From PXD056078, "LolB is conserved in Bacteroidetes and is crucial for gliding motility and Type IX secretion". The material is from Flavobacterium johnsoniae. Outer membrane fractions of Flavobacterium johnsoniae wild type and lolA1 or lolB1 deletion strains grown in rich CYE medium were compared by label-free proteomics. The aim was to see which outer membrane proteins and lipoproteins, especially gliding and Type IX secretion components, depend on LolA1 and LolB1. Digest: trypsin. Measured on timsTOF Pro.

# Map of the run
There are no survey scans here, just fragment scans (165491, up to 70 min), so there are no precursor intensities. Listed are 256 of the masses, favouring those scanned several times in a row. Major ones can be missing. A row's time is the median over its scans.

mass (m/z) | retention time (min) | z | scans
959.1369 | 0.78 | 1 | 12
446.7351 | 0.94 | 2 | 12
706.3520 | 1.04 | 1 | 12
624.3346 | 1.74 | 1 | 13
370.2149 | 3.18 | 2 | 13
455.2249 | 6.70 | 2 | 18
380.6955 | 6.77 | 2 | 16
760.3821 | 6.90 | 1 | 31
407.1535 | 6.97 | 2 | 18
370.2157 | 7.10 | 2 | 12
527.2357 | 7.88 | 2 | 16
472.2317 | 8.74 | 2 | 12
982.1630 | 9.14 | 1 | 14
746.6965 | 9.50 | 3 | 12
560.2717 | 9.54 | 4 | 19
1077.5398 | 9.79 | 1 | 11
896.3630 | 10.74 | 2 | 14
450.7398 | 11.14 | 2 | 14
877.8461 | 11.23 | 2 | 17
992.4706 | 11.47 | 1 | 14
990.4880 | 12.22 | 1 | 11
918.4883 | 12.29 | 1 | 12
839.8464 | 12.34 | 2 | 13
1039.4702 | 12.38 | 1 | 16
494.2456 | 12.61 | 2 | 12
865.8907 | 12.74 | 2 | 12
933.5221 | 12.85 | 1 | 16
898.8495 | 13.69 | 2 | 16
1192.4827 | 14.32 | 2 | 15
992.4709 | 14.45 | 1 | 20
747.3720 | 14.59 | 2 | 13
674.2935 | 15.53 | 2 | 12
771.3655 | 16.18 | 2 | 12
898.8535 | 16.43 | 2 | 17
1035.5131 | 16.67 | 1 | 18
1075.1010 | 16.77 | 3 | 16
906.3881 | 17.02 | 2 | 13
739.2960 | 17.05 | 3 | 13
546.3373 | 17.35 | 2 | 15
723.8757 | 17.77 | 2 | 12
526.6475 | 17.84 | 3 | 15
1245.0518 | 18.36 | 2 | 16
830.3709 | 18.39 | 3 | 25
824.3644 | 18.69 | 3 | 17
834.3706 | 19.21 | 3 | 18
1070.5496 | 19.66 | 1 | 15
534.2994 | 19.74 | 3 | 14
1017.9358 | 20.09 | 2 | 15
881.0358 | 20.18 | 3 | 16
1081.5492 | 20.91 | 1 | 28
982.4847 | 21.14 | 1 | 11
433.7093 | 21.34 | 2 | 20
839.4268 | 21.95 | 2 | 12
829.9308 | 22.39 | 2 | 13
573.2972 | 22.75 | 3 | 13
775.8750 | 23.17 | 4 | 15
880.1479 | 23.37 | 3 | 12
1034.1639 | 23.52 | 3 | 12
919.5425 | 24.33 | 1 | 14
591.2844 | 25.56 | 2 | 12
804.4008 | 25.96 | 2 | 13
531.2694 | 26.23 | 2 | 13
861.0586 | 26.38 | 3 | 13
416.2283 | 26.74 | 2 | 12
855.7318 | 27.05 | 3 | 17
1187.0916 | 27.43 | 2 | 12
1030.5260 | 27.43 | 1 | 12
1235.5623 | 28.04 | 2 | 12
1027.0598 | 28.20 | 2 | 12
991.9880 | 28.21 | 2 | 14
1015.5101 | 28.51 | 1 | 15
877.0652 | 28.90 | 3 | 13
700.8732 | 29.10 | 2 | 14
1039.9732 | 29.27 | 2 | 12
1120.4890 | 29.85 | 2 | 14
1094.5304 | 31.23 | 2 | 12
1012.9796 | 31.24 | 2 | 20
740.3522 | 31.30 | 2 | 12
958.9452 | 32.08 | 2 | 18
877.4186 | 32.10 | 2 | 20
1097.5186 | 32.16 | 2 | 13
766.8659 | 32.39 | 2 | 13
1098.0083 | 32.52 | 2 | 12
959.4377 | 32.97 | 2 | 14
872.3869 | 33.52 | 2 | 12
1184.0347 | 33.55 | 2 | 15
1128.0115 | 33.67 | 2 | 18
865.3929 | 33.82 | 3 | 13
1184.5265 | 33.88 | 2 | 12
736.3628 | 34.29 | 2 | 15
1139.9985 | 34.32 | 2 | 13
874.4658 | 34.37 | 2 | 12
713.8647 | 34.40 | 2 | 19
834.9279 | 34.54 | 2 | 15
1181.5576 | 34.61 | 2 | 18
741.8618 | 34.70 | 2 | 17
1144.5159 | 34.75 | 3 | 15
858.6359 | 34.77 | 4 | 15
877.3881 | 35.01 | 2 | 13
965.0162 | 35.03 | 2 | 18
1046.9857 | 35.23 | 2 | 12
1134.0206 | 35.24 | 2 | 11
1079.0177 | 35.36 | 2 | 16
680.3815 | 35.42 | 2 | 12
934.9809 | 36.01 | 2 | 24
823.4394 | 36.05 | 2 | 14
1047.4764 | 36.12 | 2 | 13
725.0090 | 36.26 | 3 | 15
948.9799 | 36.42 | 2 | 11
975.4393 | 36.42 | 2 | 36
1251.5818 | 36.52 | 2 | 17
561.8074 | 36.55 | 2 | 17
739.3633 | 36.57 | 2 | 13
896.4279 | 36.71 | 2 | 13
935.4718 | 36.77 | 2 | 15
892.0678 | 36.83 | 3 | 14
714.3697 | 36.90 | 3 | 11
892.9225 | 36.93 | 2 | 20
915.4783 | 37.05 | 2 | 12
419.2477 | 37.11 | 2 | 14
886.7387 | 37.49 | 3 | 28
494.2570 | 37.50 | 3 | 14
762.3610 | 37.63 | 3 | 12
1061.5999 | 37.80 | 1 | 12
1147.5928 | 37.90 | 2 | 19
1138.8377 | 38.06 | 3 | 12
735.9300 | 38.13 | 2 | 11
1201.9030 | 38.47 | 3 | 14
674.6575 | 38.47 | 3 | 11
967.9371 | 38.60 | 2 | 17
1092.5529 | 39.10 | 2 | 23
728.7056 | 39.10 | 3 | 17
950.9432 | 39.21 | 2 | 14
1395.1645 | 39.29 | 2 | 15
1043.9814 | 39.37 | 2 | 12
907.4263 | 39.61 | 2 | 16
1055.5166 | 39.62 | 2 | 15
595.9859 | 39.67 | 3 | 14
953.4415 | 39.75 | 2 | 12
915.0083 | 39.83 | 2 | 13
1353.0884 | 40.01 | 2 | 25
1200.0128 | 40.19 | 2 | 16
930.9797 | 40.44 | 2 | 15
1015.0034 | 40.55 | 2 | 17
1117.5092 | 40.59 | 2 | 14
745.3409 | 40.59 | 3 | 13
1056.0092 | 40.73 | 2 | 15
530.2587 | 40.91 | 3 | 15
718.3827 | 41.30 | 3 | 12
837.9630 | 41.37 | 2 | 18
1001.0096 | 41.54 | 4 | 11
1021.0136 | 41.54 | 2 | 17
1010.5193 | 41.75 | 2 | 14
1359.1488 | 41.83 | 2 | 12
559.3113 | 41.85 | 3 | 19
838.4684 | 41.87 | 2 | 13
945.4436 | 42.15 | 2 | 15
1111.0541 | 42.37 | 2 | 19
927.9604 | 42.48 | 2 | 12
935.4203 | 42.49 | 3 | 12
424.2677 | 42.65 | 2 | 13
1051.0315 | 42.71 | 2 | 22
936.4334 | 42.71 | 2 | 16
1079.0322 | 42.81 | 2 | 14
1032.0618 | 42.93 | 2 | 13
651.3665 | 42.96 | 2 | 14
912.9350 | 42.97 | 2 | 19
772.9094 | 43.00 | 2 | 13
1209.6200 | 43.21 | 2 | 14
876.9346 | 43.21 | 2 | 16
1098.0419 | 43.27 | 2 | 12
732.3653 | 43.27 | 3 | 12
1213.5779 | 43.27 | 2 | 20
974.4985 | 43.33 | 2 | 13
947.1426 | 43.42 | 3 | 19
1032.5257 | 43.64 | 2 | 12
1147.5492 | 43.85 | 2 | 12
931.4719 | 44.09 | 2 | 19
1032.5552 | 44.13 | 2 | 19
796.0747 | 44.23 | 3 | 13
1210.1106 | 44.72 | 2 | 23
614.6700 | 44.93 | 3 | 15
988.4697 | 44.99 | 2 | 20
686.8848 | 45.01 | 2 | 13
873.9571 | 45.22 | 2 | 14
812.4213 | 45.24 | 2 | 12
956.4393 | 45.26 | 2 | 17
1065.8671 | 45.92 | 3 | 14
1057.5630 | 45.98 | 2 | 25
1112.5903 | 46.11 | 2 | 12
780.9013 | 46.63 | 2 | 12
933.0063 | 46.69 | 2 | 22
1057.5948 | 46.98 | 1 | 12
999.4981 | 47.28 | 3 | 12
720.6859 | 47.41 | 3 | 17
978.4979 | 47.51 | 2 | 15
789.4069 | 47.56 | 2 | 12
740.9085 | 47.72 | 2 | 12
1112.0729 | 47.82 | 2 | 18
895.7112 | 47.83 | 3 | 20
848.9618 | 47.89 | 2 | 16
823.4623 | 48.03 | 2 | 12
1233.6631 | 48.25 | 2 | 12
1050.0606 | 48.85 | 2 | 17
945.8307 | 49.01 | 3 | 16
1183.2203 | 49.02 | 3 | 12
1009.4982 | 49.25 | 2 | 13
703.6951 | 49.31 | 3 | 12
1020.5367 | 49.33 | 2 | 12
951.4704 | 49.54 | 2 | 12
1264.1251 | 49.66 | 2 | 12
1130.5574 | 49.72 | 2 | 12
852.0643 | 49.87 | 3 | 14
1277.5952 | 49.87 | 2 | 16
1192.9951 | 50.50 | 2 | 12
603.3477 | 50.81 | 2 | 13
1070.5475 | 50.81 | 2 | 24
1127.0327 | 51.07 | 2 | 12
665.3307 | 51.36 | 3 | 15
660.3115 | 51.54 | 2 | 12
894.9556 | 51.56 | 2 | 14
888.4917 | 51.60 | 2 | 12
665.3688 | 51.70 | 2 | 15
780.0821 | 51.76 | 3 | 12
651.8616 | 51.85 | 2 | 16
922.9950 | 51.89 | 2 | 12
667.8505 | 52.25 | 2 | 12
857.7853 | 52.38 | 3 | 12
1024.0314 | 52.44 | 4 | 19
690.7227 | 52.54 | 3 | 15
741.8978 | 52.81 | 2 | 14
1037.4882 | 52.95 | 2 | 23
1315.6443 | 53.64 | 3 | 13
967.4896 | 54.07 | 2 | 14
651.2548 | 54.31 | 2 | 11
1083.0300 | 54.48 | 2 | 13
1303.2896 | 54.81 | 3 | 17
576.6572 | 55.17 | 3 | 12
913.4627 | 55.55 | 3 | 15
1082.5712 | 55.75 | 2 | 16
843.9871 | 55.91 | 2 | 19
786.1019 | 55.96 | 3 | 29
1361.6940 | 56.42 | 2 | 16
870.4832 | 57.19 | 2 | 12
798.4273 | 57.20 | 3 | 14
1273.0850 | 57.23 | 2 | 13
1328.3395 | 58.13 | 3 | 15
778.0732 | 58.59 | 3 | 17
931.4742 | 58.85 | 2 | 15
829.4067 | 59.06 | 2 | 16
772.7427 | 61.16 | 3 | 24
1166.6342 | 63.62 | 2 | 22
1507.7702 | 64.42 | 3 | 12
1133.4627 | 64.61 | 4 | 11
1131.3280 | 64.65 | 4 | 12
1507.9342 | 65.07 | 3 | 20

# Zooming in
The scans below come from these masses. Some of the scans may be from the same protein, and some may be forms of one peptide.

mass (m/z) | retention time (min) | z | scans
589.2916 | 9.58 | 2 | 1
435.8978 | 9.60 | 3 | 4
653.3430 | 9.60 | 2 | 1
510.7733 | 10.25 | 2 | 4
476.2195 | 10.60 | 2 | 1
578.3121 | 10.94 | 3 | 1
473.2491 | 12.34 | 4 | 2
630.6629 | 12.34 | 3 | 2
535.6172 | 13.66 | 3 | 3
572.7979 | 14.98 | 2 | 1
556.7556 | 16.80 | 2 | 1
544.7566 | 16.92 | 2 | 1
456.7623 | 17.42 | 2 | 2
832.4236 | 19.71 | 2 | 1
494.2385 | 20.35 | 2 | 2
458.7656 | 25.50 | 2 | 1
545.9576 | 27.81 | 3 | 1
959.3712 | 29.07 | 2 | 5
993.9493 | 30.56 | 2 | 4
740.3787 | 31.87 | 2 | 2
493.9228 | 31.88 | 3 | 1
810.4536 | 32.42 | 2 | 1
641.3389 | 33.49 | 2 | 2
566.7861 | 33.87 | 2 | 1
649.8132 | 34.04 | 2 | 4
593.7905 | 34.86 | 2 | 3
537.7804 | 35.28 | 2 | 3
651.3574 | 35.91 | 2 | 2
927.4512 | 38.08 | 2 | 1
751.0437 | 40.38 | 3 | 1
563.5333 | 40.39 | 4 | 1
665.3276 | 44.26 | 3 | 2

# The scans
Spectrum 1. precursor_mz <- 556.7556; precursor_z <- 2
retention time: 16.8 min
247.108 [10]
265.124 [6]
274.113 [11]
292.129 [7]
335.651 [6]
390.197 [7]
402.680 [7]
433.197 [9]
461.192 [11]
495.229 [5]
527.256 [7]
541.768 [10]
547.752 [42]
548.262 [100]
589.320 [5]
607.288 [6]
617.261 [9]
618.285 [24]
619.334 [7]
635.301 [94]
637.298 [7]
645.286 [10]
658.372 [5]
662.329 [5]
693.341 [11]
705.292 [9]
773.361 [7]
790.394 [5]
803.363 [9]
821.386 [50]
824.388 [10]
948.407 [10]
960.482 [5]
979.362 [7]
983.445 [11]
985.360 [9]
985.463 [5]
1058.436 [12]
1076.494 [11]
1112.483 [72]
What it could be: {"QYWSSAENK": "98%"}
Source protein: Uncharacterized protein (Fjoh_1765, A5FJ27)
Fragment ions:
  292.129 b2
  390.197 y3
  402.680 y7-NH3^2+
  547.752 p-H2O^2+
  548.262 y5
  618.285 y6-NH3
  635.301 y6
  705.292 b6-H2O
  803.363 y7-H2O
  821.386 y7

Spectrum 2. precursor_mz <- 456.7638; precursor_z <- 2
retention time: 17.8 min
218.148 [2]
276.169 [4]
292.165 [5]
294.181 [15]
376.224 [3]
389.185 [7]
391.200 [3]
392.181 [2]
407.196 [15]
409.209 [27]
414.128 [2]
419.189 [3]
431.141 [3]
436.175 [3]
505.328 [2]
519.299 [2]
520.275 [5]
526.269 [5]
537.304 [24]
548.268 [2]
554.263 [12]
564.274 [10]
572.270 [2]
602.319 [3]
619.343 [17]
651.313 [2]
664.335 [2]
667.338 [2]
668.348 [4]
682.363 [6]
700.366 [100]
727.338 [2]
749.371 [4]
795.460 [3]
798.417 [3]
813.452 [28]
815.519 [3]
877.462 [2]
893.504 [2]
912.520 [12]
What it could be: {"VIYKDFK": "99%"}
Source protein: Uncharacterized protein (Fjoh_1765, A5FJ27)
Fragment ions:
  276.169 y2-H2O
  292.165 int(YK)
  294.181 y2
  376.224 b3
  391.200 y3-H2O
  392.181 y3-NH3
  407.196 int(YKD)
  409.209 y3
  519.299 y4-H2O
  520.275 y4-NH3
  537.304 y4
  554.263 int(YKDF)
  602.319 b5-NH3
  619.343 b5
  682.363 y5-H2O
  700.366 y5
  813.452 y6
  912.520 p

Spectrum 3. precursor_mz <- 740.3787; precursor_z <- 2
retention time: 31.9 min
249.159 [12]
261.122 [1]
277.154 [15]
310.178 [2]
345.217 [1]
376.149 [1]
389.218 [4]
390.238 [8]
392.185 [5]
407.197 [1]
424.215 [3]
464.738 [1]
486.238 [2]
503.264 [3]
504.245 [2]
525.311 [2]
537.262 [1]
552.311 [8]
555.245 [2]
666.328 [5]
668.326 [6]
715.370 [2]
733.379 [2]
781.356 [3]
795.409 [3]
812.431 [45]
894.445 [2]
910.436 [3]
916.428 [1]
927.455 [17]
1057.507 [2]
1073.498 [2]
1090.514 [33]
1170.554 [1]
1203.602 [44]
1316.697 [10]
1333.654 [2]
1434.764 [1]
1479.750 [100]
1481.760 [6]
What it could be: {"YLIYDPYKNYK": "99%"}
Source protein: Putative MetA-pathway of phenol degradation (SAMN05444388_105168, A0A1M5NYD2)
Fragment ions:
  249.159 a2
  261.122 int(PY)
  277.154 b2
  310.178 y2
  376.149 int(YDP)
  389.218 int(PYK)
  390.238 b3
  407.197 y3-NH3
  424.215 y3
  503.264 int(PYKN)
  504.245 int(DPYK)
  552.311 y4
  666.328 int(PYKNY)
  668.326 b5
  715.370 y5
  795.409 y6-NH3
  812.431 y6
  910.436 b7-H2O
  927.455 y7
  1073.498 y8-NH3
  1090.514 y8
  1203.602 y9
  1316.697 y10
  1333.654 b10
  1479.750 p

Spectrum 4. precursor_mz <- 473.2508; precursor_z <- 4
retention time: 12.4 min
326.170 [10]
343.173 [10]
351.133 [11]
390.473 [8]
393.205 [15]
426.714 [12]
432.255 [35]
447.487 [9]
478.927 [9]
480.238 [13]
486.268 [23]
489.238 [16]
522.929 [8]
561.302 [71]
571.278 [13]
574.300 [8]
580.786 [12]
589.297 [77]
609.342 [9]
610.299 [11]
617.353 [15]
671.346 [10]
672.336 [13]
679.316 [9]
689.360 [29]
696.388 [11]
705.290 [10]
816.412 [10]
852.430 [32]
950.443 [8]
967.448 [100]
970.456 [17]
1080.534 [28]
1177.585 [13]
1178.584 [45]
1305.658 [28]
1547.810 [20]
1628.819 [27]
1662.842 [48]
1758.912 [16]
What it could be: {"NIDNKKPIDYQEKER": "99%"}
Source protein: Putative MetA-pathway of phenol degradation (SAMN05444388_105168, A0A1M5NYD2)
Fragment ions:
  326.170 int(PID)
  393.205 y9^3+
  426.714 y6^2+
  432.255 y3
  486.268 int(DNKK)
  489.238 int(PIDY)
  561.302 y4
  580.786 y9-NH3^2+
  589.297 y9^2+
  671.346 y5-H2O
  672.336 y5-NH3
  689.360 y5
  852.430 y6
  967.448 y7
  1080.534 y8
  1177.585 y9
  1305.658 y10
  1547.810 y12
  1662.842 y13
  1758.912 y14-NH3

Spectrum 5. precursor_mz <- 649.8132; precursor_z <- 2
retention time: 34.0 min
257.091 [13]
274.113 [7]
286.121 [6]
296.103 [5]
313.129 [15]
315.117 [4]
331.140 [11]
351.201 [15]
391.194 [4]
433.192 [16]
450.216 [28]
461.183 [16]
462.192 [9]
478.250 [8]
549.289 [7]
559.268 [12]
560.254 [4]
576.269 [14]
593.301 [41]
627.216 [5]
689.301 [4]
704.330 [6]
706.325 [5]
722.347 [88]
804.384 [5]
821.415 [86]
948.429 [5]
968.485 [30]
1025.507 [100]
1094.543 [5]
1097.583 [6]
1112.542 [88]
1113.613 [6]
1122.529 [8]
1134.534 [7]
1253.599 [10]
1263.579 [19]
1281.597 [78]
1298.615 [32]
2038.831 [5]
What it could be: {"WSGFVENQGFK": "99%"}
Source protein: Putative MetA-pathway of phenol degradation (SAMN05444388_105168, A0A1M5NYD2)
Fragment ions:
  313.129 b3-H2O
  331.140 b3
  351.201 y3
  559.268 b5-H2O
  576.269 y5-NH3
  593.301 y5
  704.330 y6-H2O
  706.325 b6
  722.347 y6
  804.384 y7-NH3
  821.415 y7
  948.429 b8
  968.485 y8
  1025.507 y9
  1094.543 y10-H2O
  1112.542 y10
  1298.615 p

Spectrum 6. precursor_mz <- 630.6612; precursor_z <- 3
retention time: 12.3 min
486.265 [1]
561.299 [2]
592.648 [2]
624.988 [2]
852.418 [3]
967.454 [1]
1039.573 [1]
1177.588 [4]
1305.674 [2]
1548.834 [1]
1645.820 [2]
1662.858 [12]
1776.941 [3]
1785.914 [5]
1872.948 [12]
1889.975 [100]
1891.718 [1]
Same neutral mass as scan 4, at another charge and at about the same time. Recurring here: that scan's y4, y6, y7, y9, y10 and y13.
What it could be: {"NIDNKKPIDYQEKER": "90%"}
Source protein: Putative MetA-pathway of phenol degradation (SAMN05444388_105168, A0A1M5NYD2)
Fragment ions:
  561.299 y4
  592.648 y14^3+
  624.988 p-NH3^3+
  852.418 y6
  967.454 y7
  1177.588 y9
  1305.674 y10
  1645.820 y13-NH3
  1662.858 y13
  1889.975 p

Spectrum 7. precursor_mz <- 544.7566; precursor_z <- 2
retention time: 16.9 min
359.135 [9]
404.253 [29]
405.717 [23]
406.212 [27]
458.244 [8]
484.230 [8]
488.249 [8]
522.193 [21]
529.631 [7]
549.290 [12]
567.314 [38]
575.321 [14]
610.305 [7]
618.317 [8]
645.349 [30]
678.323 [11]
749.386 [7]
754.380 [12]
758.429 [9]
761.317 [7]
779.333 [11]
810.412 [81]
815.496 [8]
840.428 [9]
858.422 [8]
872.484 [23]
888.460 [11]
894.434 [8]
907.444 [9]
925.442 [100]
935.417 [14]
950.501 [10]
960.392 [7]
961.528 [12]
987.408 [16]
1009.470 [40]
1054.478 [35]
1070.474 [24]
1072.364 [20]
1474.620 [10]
What it could be: {"YDGWYKEK": "99%"}
Source protein: Putative MetA-pathway of phenol degradation (SAMN05444388_105168, A0A1M5NYD2)
Fragment ions:
  359.135 int(DGW)
  404.253 y3
  405.717 y6^2+
  522.193 b4
  567.314 y4
  810.412 y6
  907.444 y7-H2O
  925.442 y7

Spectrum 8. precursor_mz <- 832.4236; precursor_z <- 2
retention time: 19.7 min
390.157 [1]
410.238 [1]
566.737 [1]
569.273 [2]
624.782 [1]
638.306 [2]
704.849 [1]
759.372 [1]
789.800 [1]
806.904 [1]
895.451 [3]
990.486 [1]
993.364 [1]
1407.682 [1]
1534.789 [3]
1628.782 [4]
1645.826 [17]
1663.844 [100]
What it could be: unassigned

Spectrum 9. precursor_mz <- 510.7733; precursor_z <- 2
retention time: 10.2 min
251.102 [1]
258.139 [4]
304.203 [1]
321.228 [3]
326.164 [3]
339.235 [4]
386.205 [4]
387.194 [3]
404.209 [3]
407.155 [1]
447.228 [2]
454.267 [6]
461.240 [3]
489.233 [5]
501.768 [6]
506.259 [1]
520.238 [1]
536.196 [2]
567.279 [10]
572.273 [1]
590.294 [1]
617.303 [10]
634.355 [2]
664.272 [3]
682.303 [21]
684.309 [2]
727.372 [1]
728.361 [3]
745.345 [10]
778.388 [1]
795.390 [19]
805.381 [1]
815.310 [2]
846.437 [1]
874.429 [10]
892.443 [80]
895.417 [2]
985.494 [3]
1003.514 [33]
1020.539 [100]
What it could be: {"KPIDYQEK": "99%"}
Source protein: Putative MetA-pathway of phenol degradation (SAMN05444388_105168, A0A1M5NYD2)
Fragment ions:
  321.228 b3-H2O
  339.235 b3
  386.205 y3-H2O
  404.209 y3
  407.155 int(DYQ)
  454.267 b4
  489.233 int(PIDY)
  501.768 p-H2O^2+
  520.238 int(IDYQ)
  536.196 int(DYQE)
  567.279 y4
  682.303 y5
  727.372 b6-H2O
  728.361 b6-NH3
  795.390 y6
  846.437 a7
  874.429 b7
  892.443 y7
  1020.539 p

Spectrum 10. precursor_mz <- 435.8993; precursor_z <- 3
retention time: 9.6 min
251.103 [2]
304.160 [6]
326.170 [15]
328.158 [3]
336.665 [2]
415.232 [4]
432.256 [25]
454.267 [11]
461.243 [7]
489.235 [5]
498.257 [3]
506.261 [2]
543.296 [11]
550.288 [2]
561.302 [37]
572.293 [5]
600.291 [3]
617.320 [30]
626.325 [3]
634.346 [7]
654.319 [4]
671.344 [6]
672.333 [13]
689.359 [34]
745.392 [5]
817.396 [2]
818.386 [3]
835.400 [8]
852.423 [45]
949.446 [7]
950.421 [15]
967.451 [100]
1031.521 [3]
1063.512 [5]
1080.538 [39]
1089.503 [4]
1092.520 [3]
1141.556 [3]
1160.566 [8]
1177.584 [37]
Against scan 9, the neutral mass is about 285.14 Da heavier. Shared peaks include scan 9's b4. Shifted by that mass: scan 9's y3 to 689.359 (y5 here), y4 to 852.423 (y6 here), y5 to 967.451 (y7 here), y6 to 1080.538 (y8 here), y7 to 1177.584 (y9 here).
What it could be: {"KPIDYQEKER": "99%"}
Source protein: Putative MetA-pathway of phenol degradation (SAMN05444388_105168, A0A1M5NYD2)
Fragment ions:
  304.160 y2
  326.170 int(PID)
  336.665 y5-NH3^2+
  415.232 y3-NH3
  432.256 y3
  454.267 b4
  489.235 int(PIDY)
  543.296 y4-H2O
  561.302 y4
  617.320 b5
  671.344 y5-H2O
  672.333 y5-NH3
  689.359 y5
  745.392 b6
  835.400 y6-NH3
  852.423 y6
  949.446 y7-H2O
  950.421 y7-NH3
  967.451 y7
  1063.512 y8-NH3
  1080.538 y8
  1160.566 y9-NH3
  1177.584 y9

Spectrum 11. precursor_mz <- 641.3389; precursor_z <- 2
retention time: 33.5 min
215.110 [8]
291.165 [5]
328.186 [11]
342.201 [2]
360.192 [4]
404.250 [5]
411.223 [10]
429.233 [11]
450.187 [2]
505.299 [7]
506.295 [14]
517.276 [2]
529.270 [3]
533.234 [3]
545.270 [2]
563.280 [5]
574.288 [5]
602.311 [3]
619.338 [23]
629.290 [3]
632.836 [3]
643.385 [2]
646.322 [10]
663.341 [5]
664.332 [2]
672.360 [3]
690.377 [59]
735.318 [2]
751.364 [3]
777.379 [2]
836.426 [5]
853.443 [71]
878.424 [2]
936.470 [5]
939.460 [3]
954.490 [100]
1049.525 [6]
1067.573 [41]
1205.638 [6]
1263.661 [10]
What it could be: {"DVITYANTLSGK": "99%"}
Source protein: Uncharacterized protein (Fjoh_1765, A5FJ27)
Fragment ions:
  291.165 y3
  328.186 b3
  404.250 y4
  411.223 b4-H2O
  429.233 b4
  505.299 y5
  574.288 b5-H2O
  602.311 y6-NH3
  619.338 y6
  663.341 b6
  672.360 y7-H2O
  690.377 y7
  777.379 b7
  836.426 y8-NH3
  853.443 y8
  878.424 b8
  936.470 y9-H2O
  954.490 y9
  1067.573 y10

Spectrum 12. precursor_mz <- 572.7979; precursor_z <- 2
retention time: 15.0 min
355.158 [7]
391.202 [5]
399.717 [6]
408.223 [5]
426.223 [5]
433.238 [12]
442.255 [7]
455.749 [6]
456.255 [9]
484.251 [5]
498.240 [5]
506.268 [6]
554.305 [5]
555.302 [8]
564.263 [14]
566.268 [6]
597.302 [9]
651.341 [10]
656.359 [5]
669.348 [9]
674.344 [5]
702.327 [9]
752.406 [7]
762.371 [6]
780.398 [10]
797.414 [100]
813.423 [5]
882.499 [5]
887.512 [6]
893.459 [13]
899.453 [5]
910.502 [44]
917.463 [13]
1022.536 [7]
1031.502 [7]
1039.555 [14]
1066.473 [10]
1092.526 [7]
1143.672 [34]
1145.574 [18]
What it could be: {"LNSKPEQIES": "99%"}
Source protein: Sodium/hydrogen exchanger (Fjoh_2630, A5FGL0)
Fragment ions:
  455.749 b8^2+
  651.341 b6-H2O
  669.348 b6
  702.327 y6
  780.398 b7-NH3
  797.414 b7
  882.499 a8
  893.459 b8-NH3
  899.453 y8-H2O
  910.502 b8
  917.463 y8
  1031.502 y9
  1039.555 b9

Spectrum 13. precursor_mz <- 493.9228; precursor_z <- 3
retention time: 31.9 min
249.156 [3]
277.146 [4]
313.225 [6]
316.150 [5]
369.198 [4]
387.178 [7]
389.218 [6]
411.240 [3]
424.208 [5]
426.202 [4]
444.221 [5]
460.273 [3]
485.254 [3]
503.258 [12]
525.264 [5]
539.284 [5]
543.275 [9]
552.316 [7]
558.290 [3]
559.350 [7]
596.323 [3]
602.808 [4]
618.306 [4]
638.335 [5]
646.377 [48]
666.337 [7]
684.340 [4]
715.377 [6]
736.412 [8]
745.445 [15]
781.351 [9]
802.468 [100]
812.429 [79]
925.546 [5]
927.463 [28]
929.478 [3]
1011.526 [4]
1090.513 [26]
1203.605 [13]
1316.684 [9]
The same neutral mass as scan 3, at another charge and at about the same time. Recurring here: scan 3's y4, y5, y6, y7, y8, y9 and y10.
What it could be: {"YLIYDPYKNYK": "99%"}
Source protein: Putative MetA-pathway of phenol degradation (SAMN05444388_105168, A0A1M5NYD2)
Fragment ions:
  249.156 a2
  389.218 int(PYK)
  503.258 int(PYKN)
  552.316 y4
  715.377 y5
  812.429 y6
  927.463 y7
  1090.513 y8
  1203.605 y9
  1316.684 y10
Probably mixed in: ALGVSVEAIK (2+, m/z 493.80): y4 460.273, y6 646.377, y7 745.445, y8 802.468

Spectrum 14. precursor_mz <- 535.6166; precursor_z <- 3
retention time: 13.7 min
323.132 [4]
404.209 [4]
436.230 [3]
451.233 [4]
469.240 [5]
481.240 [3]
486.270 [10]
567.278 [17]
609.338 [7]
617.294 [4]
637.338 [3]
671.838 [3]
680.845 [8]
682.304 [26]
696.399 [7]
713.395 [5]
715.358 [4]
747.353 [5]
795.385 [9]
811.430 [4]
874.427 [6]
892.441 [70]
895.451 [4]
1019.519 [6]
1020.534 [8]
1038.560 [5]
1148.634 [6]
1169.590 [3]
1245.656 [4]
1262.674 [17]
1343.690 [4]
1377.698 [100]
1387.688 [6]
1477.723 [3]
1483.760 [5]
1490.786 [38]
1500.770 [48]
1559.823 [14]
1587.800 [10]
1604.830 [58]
Relative to scan 6, the neutral mass is about 285.13 Da lighter. Shifted by that mass: that scan's y6 to 567.278 (y4 here), y7 to 682.304 (y5 here), y9 to 892.441 (y7 here), y10 to 1020.534 (y8 here), y13 to 1377.698 (y11 here).
What it could be: {"NIDNKKPIDYQEK": "99%"}
Source protein: Putative MetA-pathway of phenol degradation (SAMN05444388_105168, A0A1M5NYD2)
Fragment ions:
  404.209 y3
  486.270 int(DNKK)
  567.278 y4
  617.294 int(PIDYQ)
  680.845 y11-NH3^2+
  682.304 y5
  713.395 b6
  795.385 y6
  874.427 y7-H2O
  892.441 y7
  1020.534 y8
  1038.560 b9
  1148.634 y9
  1245.656 y10-NH3
  1262.674 y10
  1377.698 y11
  1490.786 y12
  1604.830 p

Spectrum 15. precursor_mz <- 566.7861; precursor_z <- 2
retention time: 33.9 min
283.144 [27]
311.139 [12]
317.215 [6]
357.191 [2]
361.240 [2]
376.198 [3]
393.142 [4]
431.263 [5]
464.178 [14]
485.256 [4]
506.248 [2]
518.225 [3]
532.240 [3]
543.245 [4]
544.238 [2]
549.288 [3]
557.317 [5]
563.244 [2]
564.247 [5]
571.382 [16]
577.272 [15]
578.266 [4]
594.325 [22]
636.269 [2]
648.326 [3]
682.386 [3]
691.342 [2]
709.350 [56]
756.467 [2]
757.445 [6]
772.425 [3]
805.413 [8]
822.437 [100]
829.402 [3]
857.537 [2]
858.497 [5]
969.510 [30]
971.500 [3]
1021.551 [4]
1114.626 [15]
What it could be: {"YFIDYNAVK": "99%"}
Source protein: Uncharacterized protein (Fjoh_1765, A5FJ27)
Fragment ions:
  283.144 a2
  311.139 b2
  317.215 y3
  393.142 int(DYN)
  431.263 y4
  464.178 int(DYNA)
  485.256 y8^2+
  594.325 y5
  691.342 y6-H2O
  709.350 y6
  805.413 y7-NH3
  822.437 y7
  969.510 y8

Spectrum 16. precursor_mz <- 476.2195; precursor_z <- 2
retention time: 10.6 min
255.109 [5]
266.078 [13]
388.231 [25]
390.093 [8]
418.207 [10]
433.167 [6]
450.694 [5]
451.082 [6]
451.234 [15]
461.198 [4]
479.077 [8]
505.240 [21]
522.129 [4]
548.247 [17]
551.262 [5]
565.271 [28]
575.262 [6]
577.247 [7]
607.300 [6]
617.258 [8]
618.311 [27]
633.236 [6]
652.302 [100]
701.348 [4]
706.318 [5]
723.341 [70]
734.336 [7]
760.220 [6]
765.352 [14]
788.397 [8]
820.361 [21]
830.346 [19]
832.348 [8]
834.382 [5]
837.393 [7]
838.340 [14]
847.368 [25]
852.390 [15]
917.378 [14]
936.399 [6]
What it could be: {"NNASNFER": "99%"}
Source protein: Uncharacterized protein (Fjoh_1765, A5FJ27)
Fragment ions:
  451.234 y3
  548.247 y4-NH3
  565.271 y4
  652.302 y5
  706.318 y6-NH3
  723.341 y6
  820.361 y7-NH3
  837.393 y7

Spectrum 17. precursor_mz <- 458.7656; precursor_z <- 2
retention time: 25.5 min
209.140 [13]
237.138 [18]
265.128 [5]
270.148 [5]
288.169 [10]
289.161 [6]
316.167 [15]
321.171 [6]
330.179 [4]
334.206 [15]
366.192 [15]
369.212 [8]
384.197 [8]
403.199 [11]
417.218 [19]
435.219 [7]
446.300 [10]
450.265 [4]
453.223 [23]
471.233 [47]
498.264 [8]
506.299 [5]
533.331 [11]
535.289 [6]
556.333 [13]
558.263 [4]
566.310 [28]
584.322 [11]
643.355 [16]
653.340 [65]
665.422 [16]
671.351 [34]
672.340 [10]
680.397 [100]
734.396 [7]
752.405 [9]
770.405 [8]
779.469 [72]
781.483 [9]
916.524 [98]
What it could be: {"HVFSISVK": "99%"}
Source protein: Uncharacterized protein (Fjoh_1765, A5FJ27)
Fragment ions:
  209.140 a2
  237.138 b2
  366.192 b3-H2O
  384.197 b3
  446.300 y4
  453.223 b4-H2O
  471.233 b4
  533.331 y5
  566.310 b5-H2O
  584.322 b5
  643.355 a6
  653.340 b6-H2O
  671.351 b6
  680.397 y6
  752.405 b7-H2O
  770.405 b7
  779.469 y7
  916.524 p

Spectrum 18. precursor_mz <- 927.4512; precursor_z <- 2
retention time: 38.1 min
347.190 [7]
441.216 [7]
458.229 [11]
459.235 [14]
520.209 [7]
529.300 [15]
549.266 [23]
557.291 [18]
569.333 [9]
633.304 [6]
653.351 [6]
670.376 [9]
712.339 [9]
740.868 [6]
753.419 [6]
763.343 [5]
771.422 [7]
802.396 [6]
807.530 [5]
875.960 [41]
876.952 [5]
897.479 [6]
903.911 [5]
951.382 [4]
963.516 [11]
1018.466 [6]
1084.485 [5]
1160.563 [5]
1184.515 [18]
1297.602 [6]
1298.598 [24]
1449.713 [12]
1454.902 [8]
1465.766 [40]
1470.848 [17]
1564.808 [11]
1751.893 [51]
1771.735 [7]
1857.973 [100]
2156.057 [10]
What it could be: {"DLTQVLTDNAAYSNNSK": "90%"}
Source protein: Candidate dextranase Glycoside hydrolase family 66 (Fjoh_4431, A5FBI2)
Fragment ions:
  458.229 b4
  529.300 a5
  549.266 y5
  557.291 b5
  653.351 b6-NH3
  670.376 b6
  753.419 b7-H2O
  771.422 b7
  1184.515 y11
  1297.602 y12

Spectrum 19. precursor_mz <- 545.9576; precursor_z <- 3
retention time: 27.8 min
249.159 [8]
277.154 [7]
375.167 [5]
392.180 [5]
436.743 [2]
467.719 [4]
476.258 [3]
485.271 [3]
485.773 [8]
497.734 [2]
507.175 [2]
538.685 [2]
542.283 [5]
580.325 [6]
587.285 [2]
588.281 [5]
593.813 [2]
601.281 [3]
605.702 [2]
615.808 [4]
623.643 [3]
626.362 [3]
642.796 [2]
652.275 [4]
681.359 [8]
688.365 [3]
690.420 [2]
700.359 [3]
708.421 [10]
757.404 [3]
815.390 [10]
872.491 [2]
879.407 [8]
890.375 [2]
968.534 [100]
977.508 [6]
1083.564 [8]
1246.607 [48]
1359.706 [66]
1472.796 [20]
Relative to scan 13, this peptide measures about 156.10 Da heavier. Moved by the same mass: scan 13's y4 to 708.421 (y5 here), y6 to 968.534 (y7 here), y7 to 1083.564 (y8 here), y8 to 1246.607 (y9 here), y9 to 1359.706 (y10 here).
What it could be: {"YLIYDPYKNYKR": "99%"}
Source protein: Putative MetA-pathway of phenol degradation (SAMN05444388_105168, A0A1M5NYD2)
Fragment ions:
  249.159 a2
  277.154 b2
  392.180 int(IYD)
  476.258 y7-NH3^2+
  542.283 y8^2+
  580.325 y4
  708.421 y5
  968.534 y7
  1083.564 y8
  1246.607 y9
  1359.706 y10
  1472.796 y11

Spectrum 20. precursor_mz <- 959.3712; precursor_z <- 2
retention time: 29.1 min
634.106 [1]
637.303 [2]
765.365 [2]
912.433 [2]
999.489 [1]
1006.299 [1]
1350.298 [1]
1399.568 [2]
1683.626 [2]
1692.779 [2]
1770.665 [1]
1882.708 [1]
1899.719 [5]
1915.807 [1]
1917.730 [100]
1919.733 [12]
What it could be: unassigned

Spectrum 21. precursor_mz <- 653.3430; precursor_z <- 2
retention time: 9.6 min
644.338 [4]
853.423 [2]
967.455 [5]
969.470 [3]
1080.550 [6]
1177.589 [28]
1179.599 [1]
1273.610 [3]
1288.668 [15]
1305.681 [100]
The same neutral mass as scan 10, at another charge and at about the same time. Shared peaks include scan 10's y7, y8 and y9.
What it could be: {"KPIDYQEKER": "90%"}
Source protein: Putative MetA-pathway of phenol degradation (SAMN05444388_105168, A0A1M5NYD2)
Fragment ions:
  644.338 p-H2O^2+
  967.455 y7
  1080.550 y8
  1177.589 y9
  1305.681 p

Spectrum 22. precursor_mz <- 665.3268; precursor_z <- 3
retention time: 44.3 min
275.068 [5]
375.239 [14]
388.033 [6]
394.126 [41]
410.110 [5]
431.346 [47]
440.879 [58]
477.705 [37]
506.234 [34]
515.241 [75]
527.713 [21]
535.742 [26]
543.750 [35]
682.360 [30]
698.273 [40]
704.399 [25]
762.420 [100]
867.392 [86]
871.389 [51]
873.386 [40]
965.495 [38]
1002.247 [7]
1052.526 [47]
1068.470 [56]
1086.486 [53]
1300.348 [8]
What it could be: {"HNLLDYDASGFGTDLSIR": "90%"}
Source protein: Putative MetA-pathway of phenol degradation (SAMN05444388_105168, A0A1M5NYD2)
Fragment ions:
  375.239 y3
  394.126 int(DYD)
  506.234 b9-H2O^2+
  515.241 b9^2+
  543.750 b10^2+
  704.399 y6
  871.389 b7
  965.495 y9
  1052.526 y10
  1068.470 b10-H2O
  1086.486 b10

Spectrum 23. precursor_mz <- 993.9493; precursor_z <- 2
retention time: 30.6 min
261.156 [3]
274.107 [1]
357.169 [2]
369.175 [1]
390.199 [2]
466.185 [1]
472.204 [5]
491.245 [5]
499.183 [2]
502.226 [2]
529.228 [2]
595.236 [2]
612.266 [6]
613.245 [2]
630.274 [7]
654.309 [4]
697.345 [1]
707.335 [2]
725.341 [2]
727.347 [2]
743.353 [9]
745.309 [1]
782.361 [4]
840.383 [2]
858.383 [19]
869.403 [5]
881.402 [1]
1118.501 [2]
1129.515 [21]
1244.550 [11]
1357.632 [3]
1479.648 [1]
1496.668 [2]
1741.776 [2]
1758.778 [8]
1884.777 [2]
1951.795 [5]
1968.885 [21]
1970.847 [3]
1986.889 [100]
What it could be: {"LDQDGTLDPYSQYTENK": "99%"}
Source protein: Uncharacterized protein (Fjoh_1765, A5FJ27)
Fragment ions:
  261.156 y2
  390.199 y3
  472.204 b4
  491.245 y4
  529.228 b5
  612.266 b6-H2O
  613.245 b6-NH3
  630.274 b6
  654.309 y5
  725.341 b7-H2O
  743.353 b7
  782.361 y6
  840.383 b8-H2O
  858.383 b8
  869.403 y7
  1118.501 b10
  1129.515 y9
  1244.550 y10
  1357.632 y11
  1479.648 b13-NH3
  1496.668 b13
  1741.776 y15-NH3
  1758.778 y15
  1986.889 p

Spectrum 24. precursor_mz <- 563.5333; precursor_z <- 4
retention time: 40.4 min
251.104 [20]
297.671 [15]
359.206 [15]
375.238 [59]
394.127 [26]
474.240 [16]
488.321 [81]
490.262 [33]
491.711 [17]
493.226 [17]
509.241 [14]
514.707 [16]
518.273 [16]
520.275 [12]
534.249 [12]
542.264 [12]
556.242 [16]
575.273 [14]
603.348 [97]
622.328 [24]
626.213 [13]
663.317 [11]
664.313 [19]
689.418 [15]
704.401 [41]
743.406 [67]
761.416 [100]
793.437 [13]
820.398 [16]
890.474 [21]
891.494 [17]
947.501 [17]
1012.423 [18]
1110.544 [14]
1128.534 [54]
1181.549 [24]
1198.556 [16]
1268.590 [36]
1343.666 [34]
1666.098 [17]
Compared with scan 22, this peptide measures about 257.15 Da heavier. The peaks in common include that scan's y3 and y6. Moved by the same mass: that scan's b7 to 1128.534 (b9 here).
What it could be: {"EKHNLLDYDASGFGTDLSIR": "90%"}
Source protein: Putative MetA-pathway of phenol degradation (SAMN05444388_105168, A0A1M5NYD2)
Fragment ions:
  359.206 b6-H2O^2+
  375.238 y3
  394.127 int(DYD)
  488.321 y4
  509.241 b4
  603.348 y5
  622.328 b5
  663.317 b12-H2O^2+
  704.401 y6
  743.406 y7-H2O
  761.416 y7
  890.474 y8-H2O
  947.501 y9-H2O
  1128.534 b9
  1181.549 b10-H2O
  1268.590 b11-H2O

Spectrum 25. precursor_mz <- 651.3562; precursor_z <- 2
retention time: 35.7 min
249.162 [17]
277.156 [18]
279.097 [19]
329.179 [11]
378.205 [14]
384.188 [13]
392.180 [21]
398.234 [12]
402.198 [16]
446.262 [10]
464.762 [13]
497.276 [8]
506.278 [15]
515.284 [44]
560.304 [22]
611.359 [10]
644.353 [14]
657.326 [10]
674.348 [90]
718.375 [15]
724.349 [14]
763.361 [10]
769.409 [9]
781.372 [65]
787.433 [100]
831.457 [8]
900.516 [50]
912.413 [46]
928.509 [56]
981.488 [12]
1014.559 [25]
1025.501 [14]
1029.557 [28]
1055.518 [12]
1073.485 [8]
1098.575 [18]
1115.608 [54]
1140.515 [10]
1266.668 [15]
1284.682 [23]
What it could be: {"SVTNLLNNDALK": "99%"}
Source protein: Uncharacterized protein (Fjoh_1765, A5FJ27)
Fragment ions:
  384.188 b4-H2O
  402.198 b4
  446.262 y4
  497.276 b5-H2O
  515.284 b5
  560.304 y5
  657.326 y6-NH3
  674.348 y6
  787.433 y7
  900.516 y8
  1014.559 y9
  1025.501 b10-NH3
  1098.575 y10-NH3
  1115.608 y10

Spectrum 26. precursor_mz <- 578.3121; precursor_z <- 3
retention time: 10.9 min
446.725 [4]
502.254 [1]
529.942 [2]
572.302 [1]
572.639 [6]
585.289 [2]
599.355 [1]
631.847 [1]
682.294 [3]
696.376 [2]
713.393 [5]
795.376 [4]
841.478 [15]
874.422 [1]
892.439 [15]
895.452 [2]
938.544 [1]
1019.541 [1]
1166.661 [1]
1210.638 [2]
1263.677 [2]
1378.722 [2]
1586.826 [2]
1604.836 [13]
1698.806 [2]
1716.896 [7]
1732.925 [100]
Against scan 14, the neutral mass is about 128.09 Da heavier. Recurring here: that scan's y5, y6 and y7. Shifted by that mass: that scan's b6 to 841.478 (b7 here), b9 to 1166.661 (b10 here).
What it could be: {"KNIDNKKPIDYQEK": "99%"}
Source protein: Putative MetA-pathway of phenol degradation (SAMN05444388_105168, A0A1M5NYD2)
Fragment ions:
  446.725 y7^2+
  502.254 y8-NH3^2+
  572.302 p-H2O^3+
  572.639 p-NH3^3+
  585.289 b5
  631.847 y10^2+
  682.294 y5
  696.376 b6-NH3
  713.393 b6
  795.376 y6
  841.478 b7
  874.422 y7-H2O
  892.439 y7
  938.544 b8
  1166.661 b10
  1586.826 b13
  1604.836 y13
  1732.925 p

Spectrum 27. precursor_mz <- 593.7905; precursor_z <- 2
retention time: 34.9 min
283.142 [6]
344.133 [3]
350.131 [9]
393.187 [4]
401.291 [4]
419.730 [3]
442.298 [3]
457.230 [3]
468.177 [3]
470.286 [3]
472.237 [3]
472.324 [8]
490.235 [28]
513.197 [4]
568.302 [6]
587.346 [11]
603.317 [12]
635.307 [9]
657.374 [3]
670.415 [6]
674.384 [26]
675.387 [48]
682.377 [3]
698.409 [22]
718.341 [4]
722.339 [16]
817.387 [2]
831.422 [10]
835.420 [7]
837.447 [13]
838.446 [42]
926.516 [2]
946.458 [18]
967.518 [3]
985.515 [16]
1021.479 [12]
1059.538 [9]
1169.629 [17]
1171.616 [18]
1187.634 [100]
What it could be: {"SDFYSDAIIR": "90%"}
Source protein: Putative MetA-pathway of phenol degradation (SAMN05444388_105168, A0A1M5NYD2)
Fragment ions:
  350.131 b3
  401.291 y3
  472.324 y4
  513.197 b4
  587.346 y5
  674.384 y6
  837.447 y7
Probably mixed in: KLDLDIPMDK (2+, m/z 594.32): y4 490.235, y5 603.317, b6 698.409, y6 718.341, y7 831.422, y8 946.458, y9 1059.538

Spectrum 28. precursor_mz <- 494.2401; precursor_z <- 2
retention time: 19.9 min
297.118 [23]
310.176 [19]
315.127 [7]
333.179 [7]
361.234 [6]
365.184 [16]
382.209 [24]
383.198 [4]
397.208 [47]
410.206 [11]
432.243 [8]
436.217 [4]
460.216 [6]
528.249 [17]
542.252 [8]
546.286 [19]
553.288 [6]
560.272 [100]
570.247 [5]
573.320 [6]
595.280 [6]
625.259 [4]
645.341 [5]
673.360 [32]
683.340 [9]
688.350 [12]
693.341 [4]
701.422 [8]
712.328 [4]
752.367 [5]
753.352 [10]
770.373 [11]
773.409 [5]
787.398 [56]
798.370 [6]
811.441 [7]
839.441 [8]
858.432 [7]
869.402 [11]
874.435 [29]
What it could be: {"EANIYSYK": "99%"}
Source protein: Putative MetA-pathway of phenol degradation (SAMN05444388_105168, A0A1M5NYD2)
Fragment ions:
  297.118 b3-H2O
  310.176 y2
  315.127 b3
  397.208 y3
  410.206 b4-H2O
  560.272 y4
  673.360 y5
  770.373 y6-NH3
  787.398 y6
  858.432 y7

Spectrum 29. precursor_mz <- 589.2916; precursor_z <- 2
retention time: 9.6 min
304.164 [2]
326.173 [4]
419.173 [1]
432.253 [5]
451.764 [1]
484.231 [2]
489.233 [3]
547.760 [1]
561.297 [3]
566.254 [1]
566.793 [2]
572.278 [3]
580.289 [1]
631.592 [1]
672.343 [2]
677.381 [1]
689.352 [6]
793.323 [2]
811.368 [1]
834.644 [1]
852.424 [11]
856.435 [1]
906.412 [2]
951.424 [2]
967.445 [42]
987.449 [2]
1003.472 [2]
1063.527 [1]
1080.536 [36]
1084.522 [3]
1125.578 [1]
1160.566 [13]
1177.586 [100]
Compared with scan 10, this peptide measures about 128.11 Da lighter. Shared peaks include scan 10's y2, y3, y4, y5, y6, y7 and y8.
What it could be: {"PIDYQEKER": "99%"}
Source protein: Putative MetA-pathway of phenol degradation (SAMN05444388_105168, A0A1M5NYD2)
Fragment ions:
  304.164 y2
  326.173 b3
  432.253 y3
  484.231 y7^2+
  489.233 b4
  561.297 y4
  580.289 p-H2O^2+
  672.343 y5-NH3
  689.352 y5
  852.424 y6
  856.435 b7-H2O
  967.445 y7
  1003.472 b8
  1080.536 y8
  1177.586 p

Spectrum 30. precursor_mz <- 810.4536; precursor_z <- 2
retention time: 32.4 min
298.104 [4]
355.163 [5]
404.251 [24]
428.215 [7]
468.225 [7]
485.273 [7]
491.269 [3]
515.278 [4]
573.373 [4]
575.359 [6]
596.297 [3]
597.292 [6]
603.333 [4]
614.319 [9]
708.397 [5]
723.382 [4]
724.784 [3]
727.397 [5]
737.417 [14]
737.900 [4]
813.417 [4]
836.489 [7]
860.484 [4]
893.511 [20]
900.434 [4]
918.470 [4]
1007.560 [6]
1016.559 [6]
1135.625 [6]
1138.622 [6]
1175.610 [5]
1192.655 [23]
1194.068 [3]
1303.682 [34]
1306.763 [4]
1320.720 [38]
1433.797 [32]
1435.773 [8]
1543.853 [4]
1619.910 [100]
What it could be: {"SVIQGEIGVYGIKEK": "99%"}
Source protein: Putative MetA-pathway of phenol degradation (SAMN05444388_105168, A0A1M5NYD2)
Fragment ions:
  404.251 y3
  428.215 int(IQGE)
  485.273 b5
  596.297 b6-H2O
  597.292 b6-NH3
  614.319 b6
  708.397 y13-H2O^2+
  727.397 b7
  737.417 y6
  836.489 y7
  893.511 y8
  1135.625 y10
  1175.610 y11-NH3
  1192.655 y11
  1303.682 y12-NH3
  1320.720 y12
  1433.797 y13
  1619.910 p

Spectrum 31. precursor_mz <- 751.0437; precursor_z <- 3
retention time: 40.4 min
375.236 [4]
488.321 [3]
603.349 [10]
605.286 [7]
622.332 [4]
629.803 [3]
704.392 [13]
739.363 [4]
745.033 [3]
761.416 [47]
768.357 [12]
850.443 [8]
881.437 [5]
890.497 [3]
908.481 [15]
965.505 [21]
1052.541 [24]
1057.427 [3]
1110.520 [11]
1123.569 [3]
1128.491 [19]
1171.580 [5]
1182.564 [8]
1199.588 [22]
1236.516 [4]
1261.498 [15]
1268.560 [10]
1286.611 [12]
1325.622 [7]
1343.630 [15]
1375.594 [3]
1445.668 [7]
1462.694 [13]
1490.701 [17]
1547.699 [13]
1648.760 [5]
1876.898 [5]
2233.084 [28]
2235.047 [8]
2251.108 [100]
Same neutral mass as scan 24, at another charge and at about the same time. The peaks in common include that scan's b5, y3, y4, y5, y6 and y7.
What it could be: {"EKHNLLDYDASGFGTDLSIR": "99%"}
Source protein: Putative MetA-pathway of phenol degradation (SAMN05444388_105168, A0A1M5NYD2)
Fragment ions:
  375.236 y3
  488.321 y4
  603.349 y5
  622.332 b5
  704.392 y6
  745.033 p-H2O^3+
  761.416 y7
  850.443 b7
  908.481 y8
  965.505 y9
  1052.541 y10
  1110.520 b9-H2O
  1123.569 y11
  1171.580 a10
  1182.564 b10-NH3
  1199.588 b10
  1286.611 b11
  1325.622 b12-H2O
  1343.630 b12
  1462.694 a13
  1490.701 b13
  1547.699 b14
  1648.760 b15
  1876.898 b17
  2251.108 p

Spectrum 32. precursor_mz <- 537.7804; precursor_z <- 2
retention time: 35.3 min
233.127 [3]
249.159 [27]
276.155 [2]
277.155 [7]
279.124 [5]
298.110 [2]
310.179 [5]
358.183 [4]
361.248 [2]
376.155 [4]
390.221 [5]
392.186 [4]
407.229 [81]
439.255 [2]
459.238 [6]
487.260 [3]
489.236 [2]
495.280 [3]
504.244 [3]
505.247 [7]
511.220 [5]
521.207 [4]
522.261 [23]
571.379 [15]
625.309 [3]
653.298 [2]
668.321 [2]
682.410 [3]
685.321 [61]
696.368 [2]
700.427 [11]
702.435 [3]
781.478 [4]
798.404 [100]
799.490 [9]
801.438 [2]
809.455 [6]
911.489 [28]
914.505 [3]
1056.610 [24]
Against scan 3, this peptide measures about 405.20 Da lighter. Shared peaks include that scan's b2 and y2. Shifted by that mass: that scan's y6 to 407.229 (y3 here), y7 to 522.261 (y4 here), y8 to 685.321 (y5 here), y9 to 798.404 (y6 here), y10 to 911.489 (y7 here).
What it could be: {"YLIYDPYK": "99%"}
Source protein: Putative MetA-pathway of phenol degradation (SAMN05444388_105168, A0A1M5NYD2)
Fragment ions:
  249.159 a2
  277.155 b2
  310.179 y2
  407.229 y3
  489.236 int(IYDP)
  504.244 y4-H2O
  522.261 y4
  685.321 y5
  798.404 y6
  911.489 y7
Probably mixed in: QFVEPLITK (2+, m/z 537.81): y3 361.248, y5 571.379, y6 700.427, y7 799.490

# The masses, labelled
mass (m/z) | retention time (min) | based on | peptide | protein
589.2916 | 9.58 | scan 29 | PIDYQEKER | Putative MetA-pathway of phenol degradation (A0A1M5NYD2)
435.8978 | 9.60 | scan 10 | KPIDYQEKER | Putative MetA-pathway of phenol degradation (A0A1M5NYD2)
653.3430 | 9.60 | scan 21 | KPIDYQEKER | Putative MetA-pathway of phenol degradation (A0A1M5NYD2)
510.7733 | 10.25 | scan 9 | KPIDYQEK | Putative MetA-pathway of phenol degradation (A0A1M5NYD2)
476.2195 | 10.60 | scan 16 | NNASNFER | Uncharacterized protein (A5FJ27)
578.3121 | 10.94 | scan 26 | KNIDNKKPIDYQEK | Putative MetA-pathway of phenol degradation (A0A1M5NYD2)
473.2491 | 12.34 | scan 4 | NIDNKKPIDYQEKER | Putative MetA-pathway of phenol degradation (A0A1M5NYD2)
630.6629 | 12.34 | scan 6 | NIDNKKPIDYQEKER | Putative MetA-pathway of phenol degradation (A0A1M5NYD2)
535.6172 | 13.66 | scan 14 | NIDNKKPIDYQEK | Putative MetA-pathway of phenol degradation (A0A1M5NYD2)
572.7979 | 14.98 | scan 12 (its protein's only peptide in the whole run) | LNSKPEQIES | Sodium/hydrogen exchanger (A5FGL0) (rests on one peptide)
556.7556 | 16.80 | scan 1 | QYWSSAENK | Uncharacterized protein (A5FJ27)
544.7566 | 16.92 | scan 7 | YDGWYKEK | Putative MetA-pathway of phenol degradation (A0A1M5NYD2)
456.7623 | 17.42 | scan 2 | VIYKDFK | Uncharacterized protein (A5FJ27)
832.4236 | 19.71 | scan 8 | unassigned | -
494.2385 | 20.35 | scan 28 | EANIYSYK | Putative MetA-pathway of phenol degradation (A0A1M5NYD2)
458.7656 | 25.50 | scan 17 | HVFSISVK | Uncharacterized protein (A5FJ27)
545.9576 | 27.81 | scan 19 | YLIYDPYKNYKR | Putative MetA-pathway of phenol degradation (A0A1M5NYD2)
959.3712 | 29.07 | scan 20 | unassigned | -
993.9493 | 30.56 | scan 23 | LDQDGTLDPYSQYTENK | Uncharacterized protein (A5FJ27)
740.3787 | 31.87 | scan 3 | YLIYDPYKNYK | Putative MetA-pathway of phenol degradation (A0A1M5NYD2)
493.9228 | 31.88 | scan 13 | YLIYDPYKNYK | Putative MetA-pathway of phenol degradation (A0A1M5NYD2)
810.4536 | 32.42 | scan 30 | SVIQGEIGVYGIKEK | Putative MetA-pathway of phenol degradation (A0A1M5NYD2)
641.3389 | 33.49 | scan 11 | DVITYANTLSGK | Uncharacterized protein (A5FJ27)
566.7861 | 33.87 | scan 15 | YFIDYNAVK | Uncharacterized protein (A5FJ27)
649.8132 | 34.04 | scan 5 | WSGFVENQGFK | Putative MetA-pathway of phenol degradation (A0A1M5NYD2)
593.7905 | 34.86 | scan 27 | SDFYSDAIIR | Putative MetA-pathway of phenol degradation (A0A1M5NYD2)
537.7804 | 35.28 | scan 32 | YLIYDPYK | Putative MetA-pathway of phenol degradation (A0A1M5NYD2)
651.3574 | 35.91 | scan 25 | SVTNLLNNDALK | Uncharacterized protein (A5FJ27)
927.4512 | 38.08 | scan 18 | DLTQVLTDNAAYSNNSK | Candidate dextranase Glycoside hydrolase family 66 (A5FBI2)
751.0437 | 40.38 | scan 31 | EKHNLLDYDASGFGTDLSIR | Putative MetA-pathway of phenol degradation (A0A1M5NYD2)
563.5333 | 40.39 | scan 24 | EKHNLLDYDASGFGTDLSIR | Putative MetA-pathway of phenol degradation (A0A1M5NYD2)
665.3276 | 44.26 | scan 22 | HNLLDYDASGFGTDLSIR | Putative MetA-pathway of phenol degradation (A0A1M5NYD2)

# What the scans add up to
- Scans 1, 2, 11, 15, 16, 17, 23 and 25: 8 peptides of Uncharacterized protein (Fjoh_1765, A5FJ27). These scans cover residues 673-684, 699-707, 712-728, 757-771 and 773-801 of its 808 residues.
- Scans 3, 4, 5, 6, 7, 9, 10, 13, 14, 19, 21, 22, 24, 26, 27, 28, 29, 30, 31 and 32: 16 peptides of Putative MetA-pathway of phenol degradation (SAMN05444388_105168, A0A1M5NYD2). These scans cover residues 55-87, 129-148, 234-254, 292-299 and 311-326 of its 333 residues.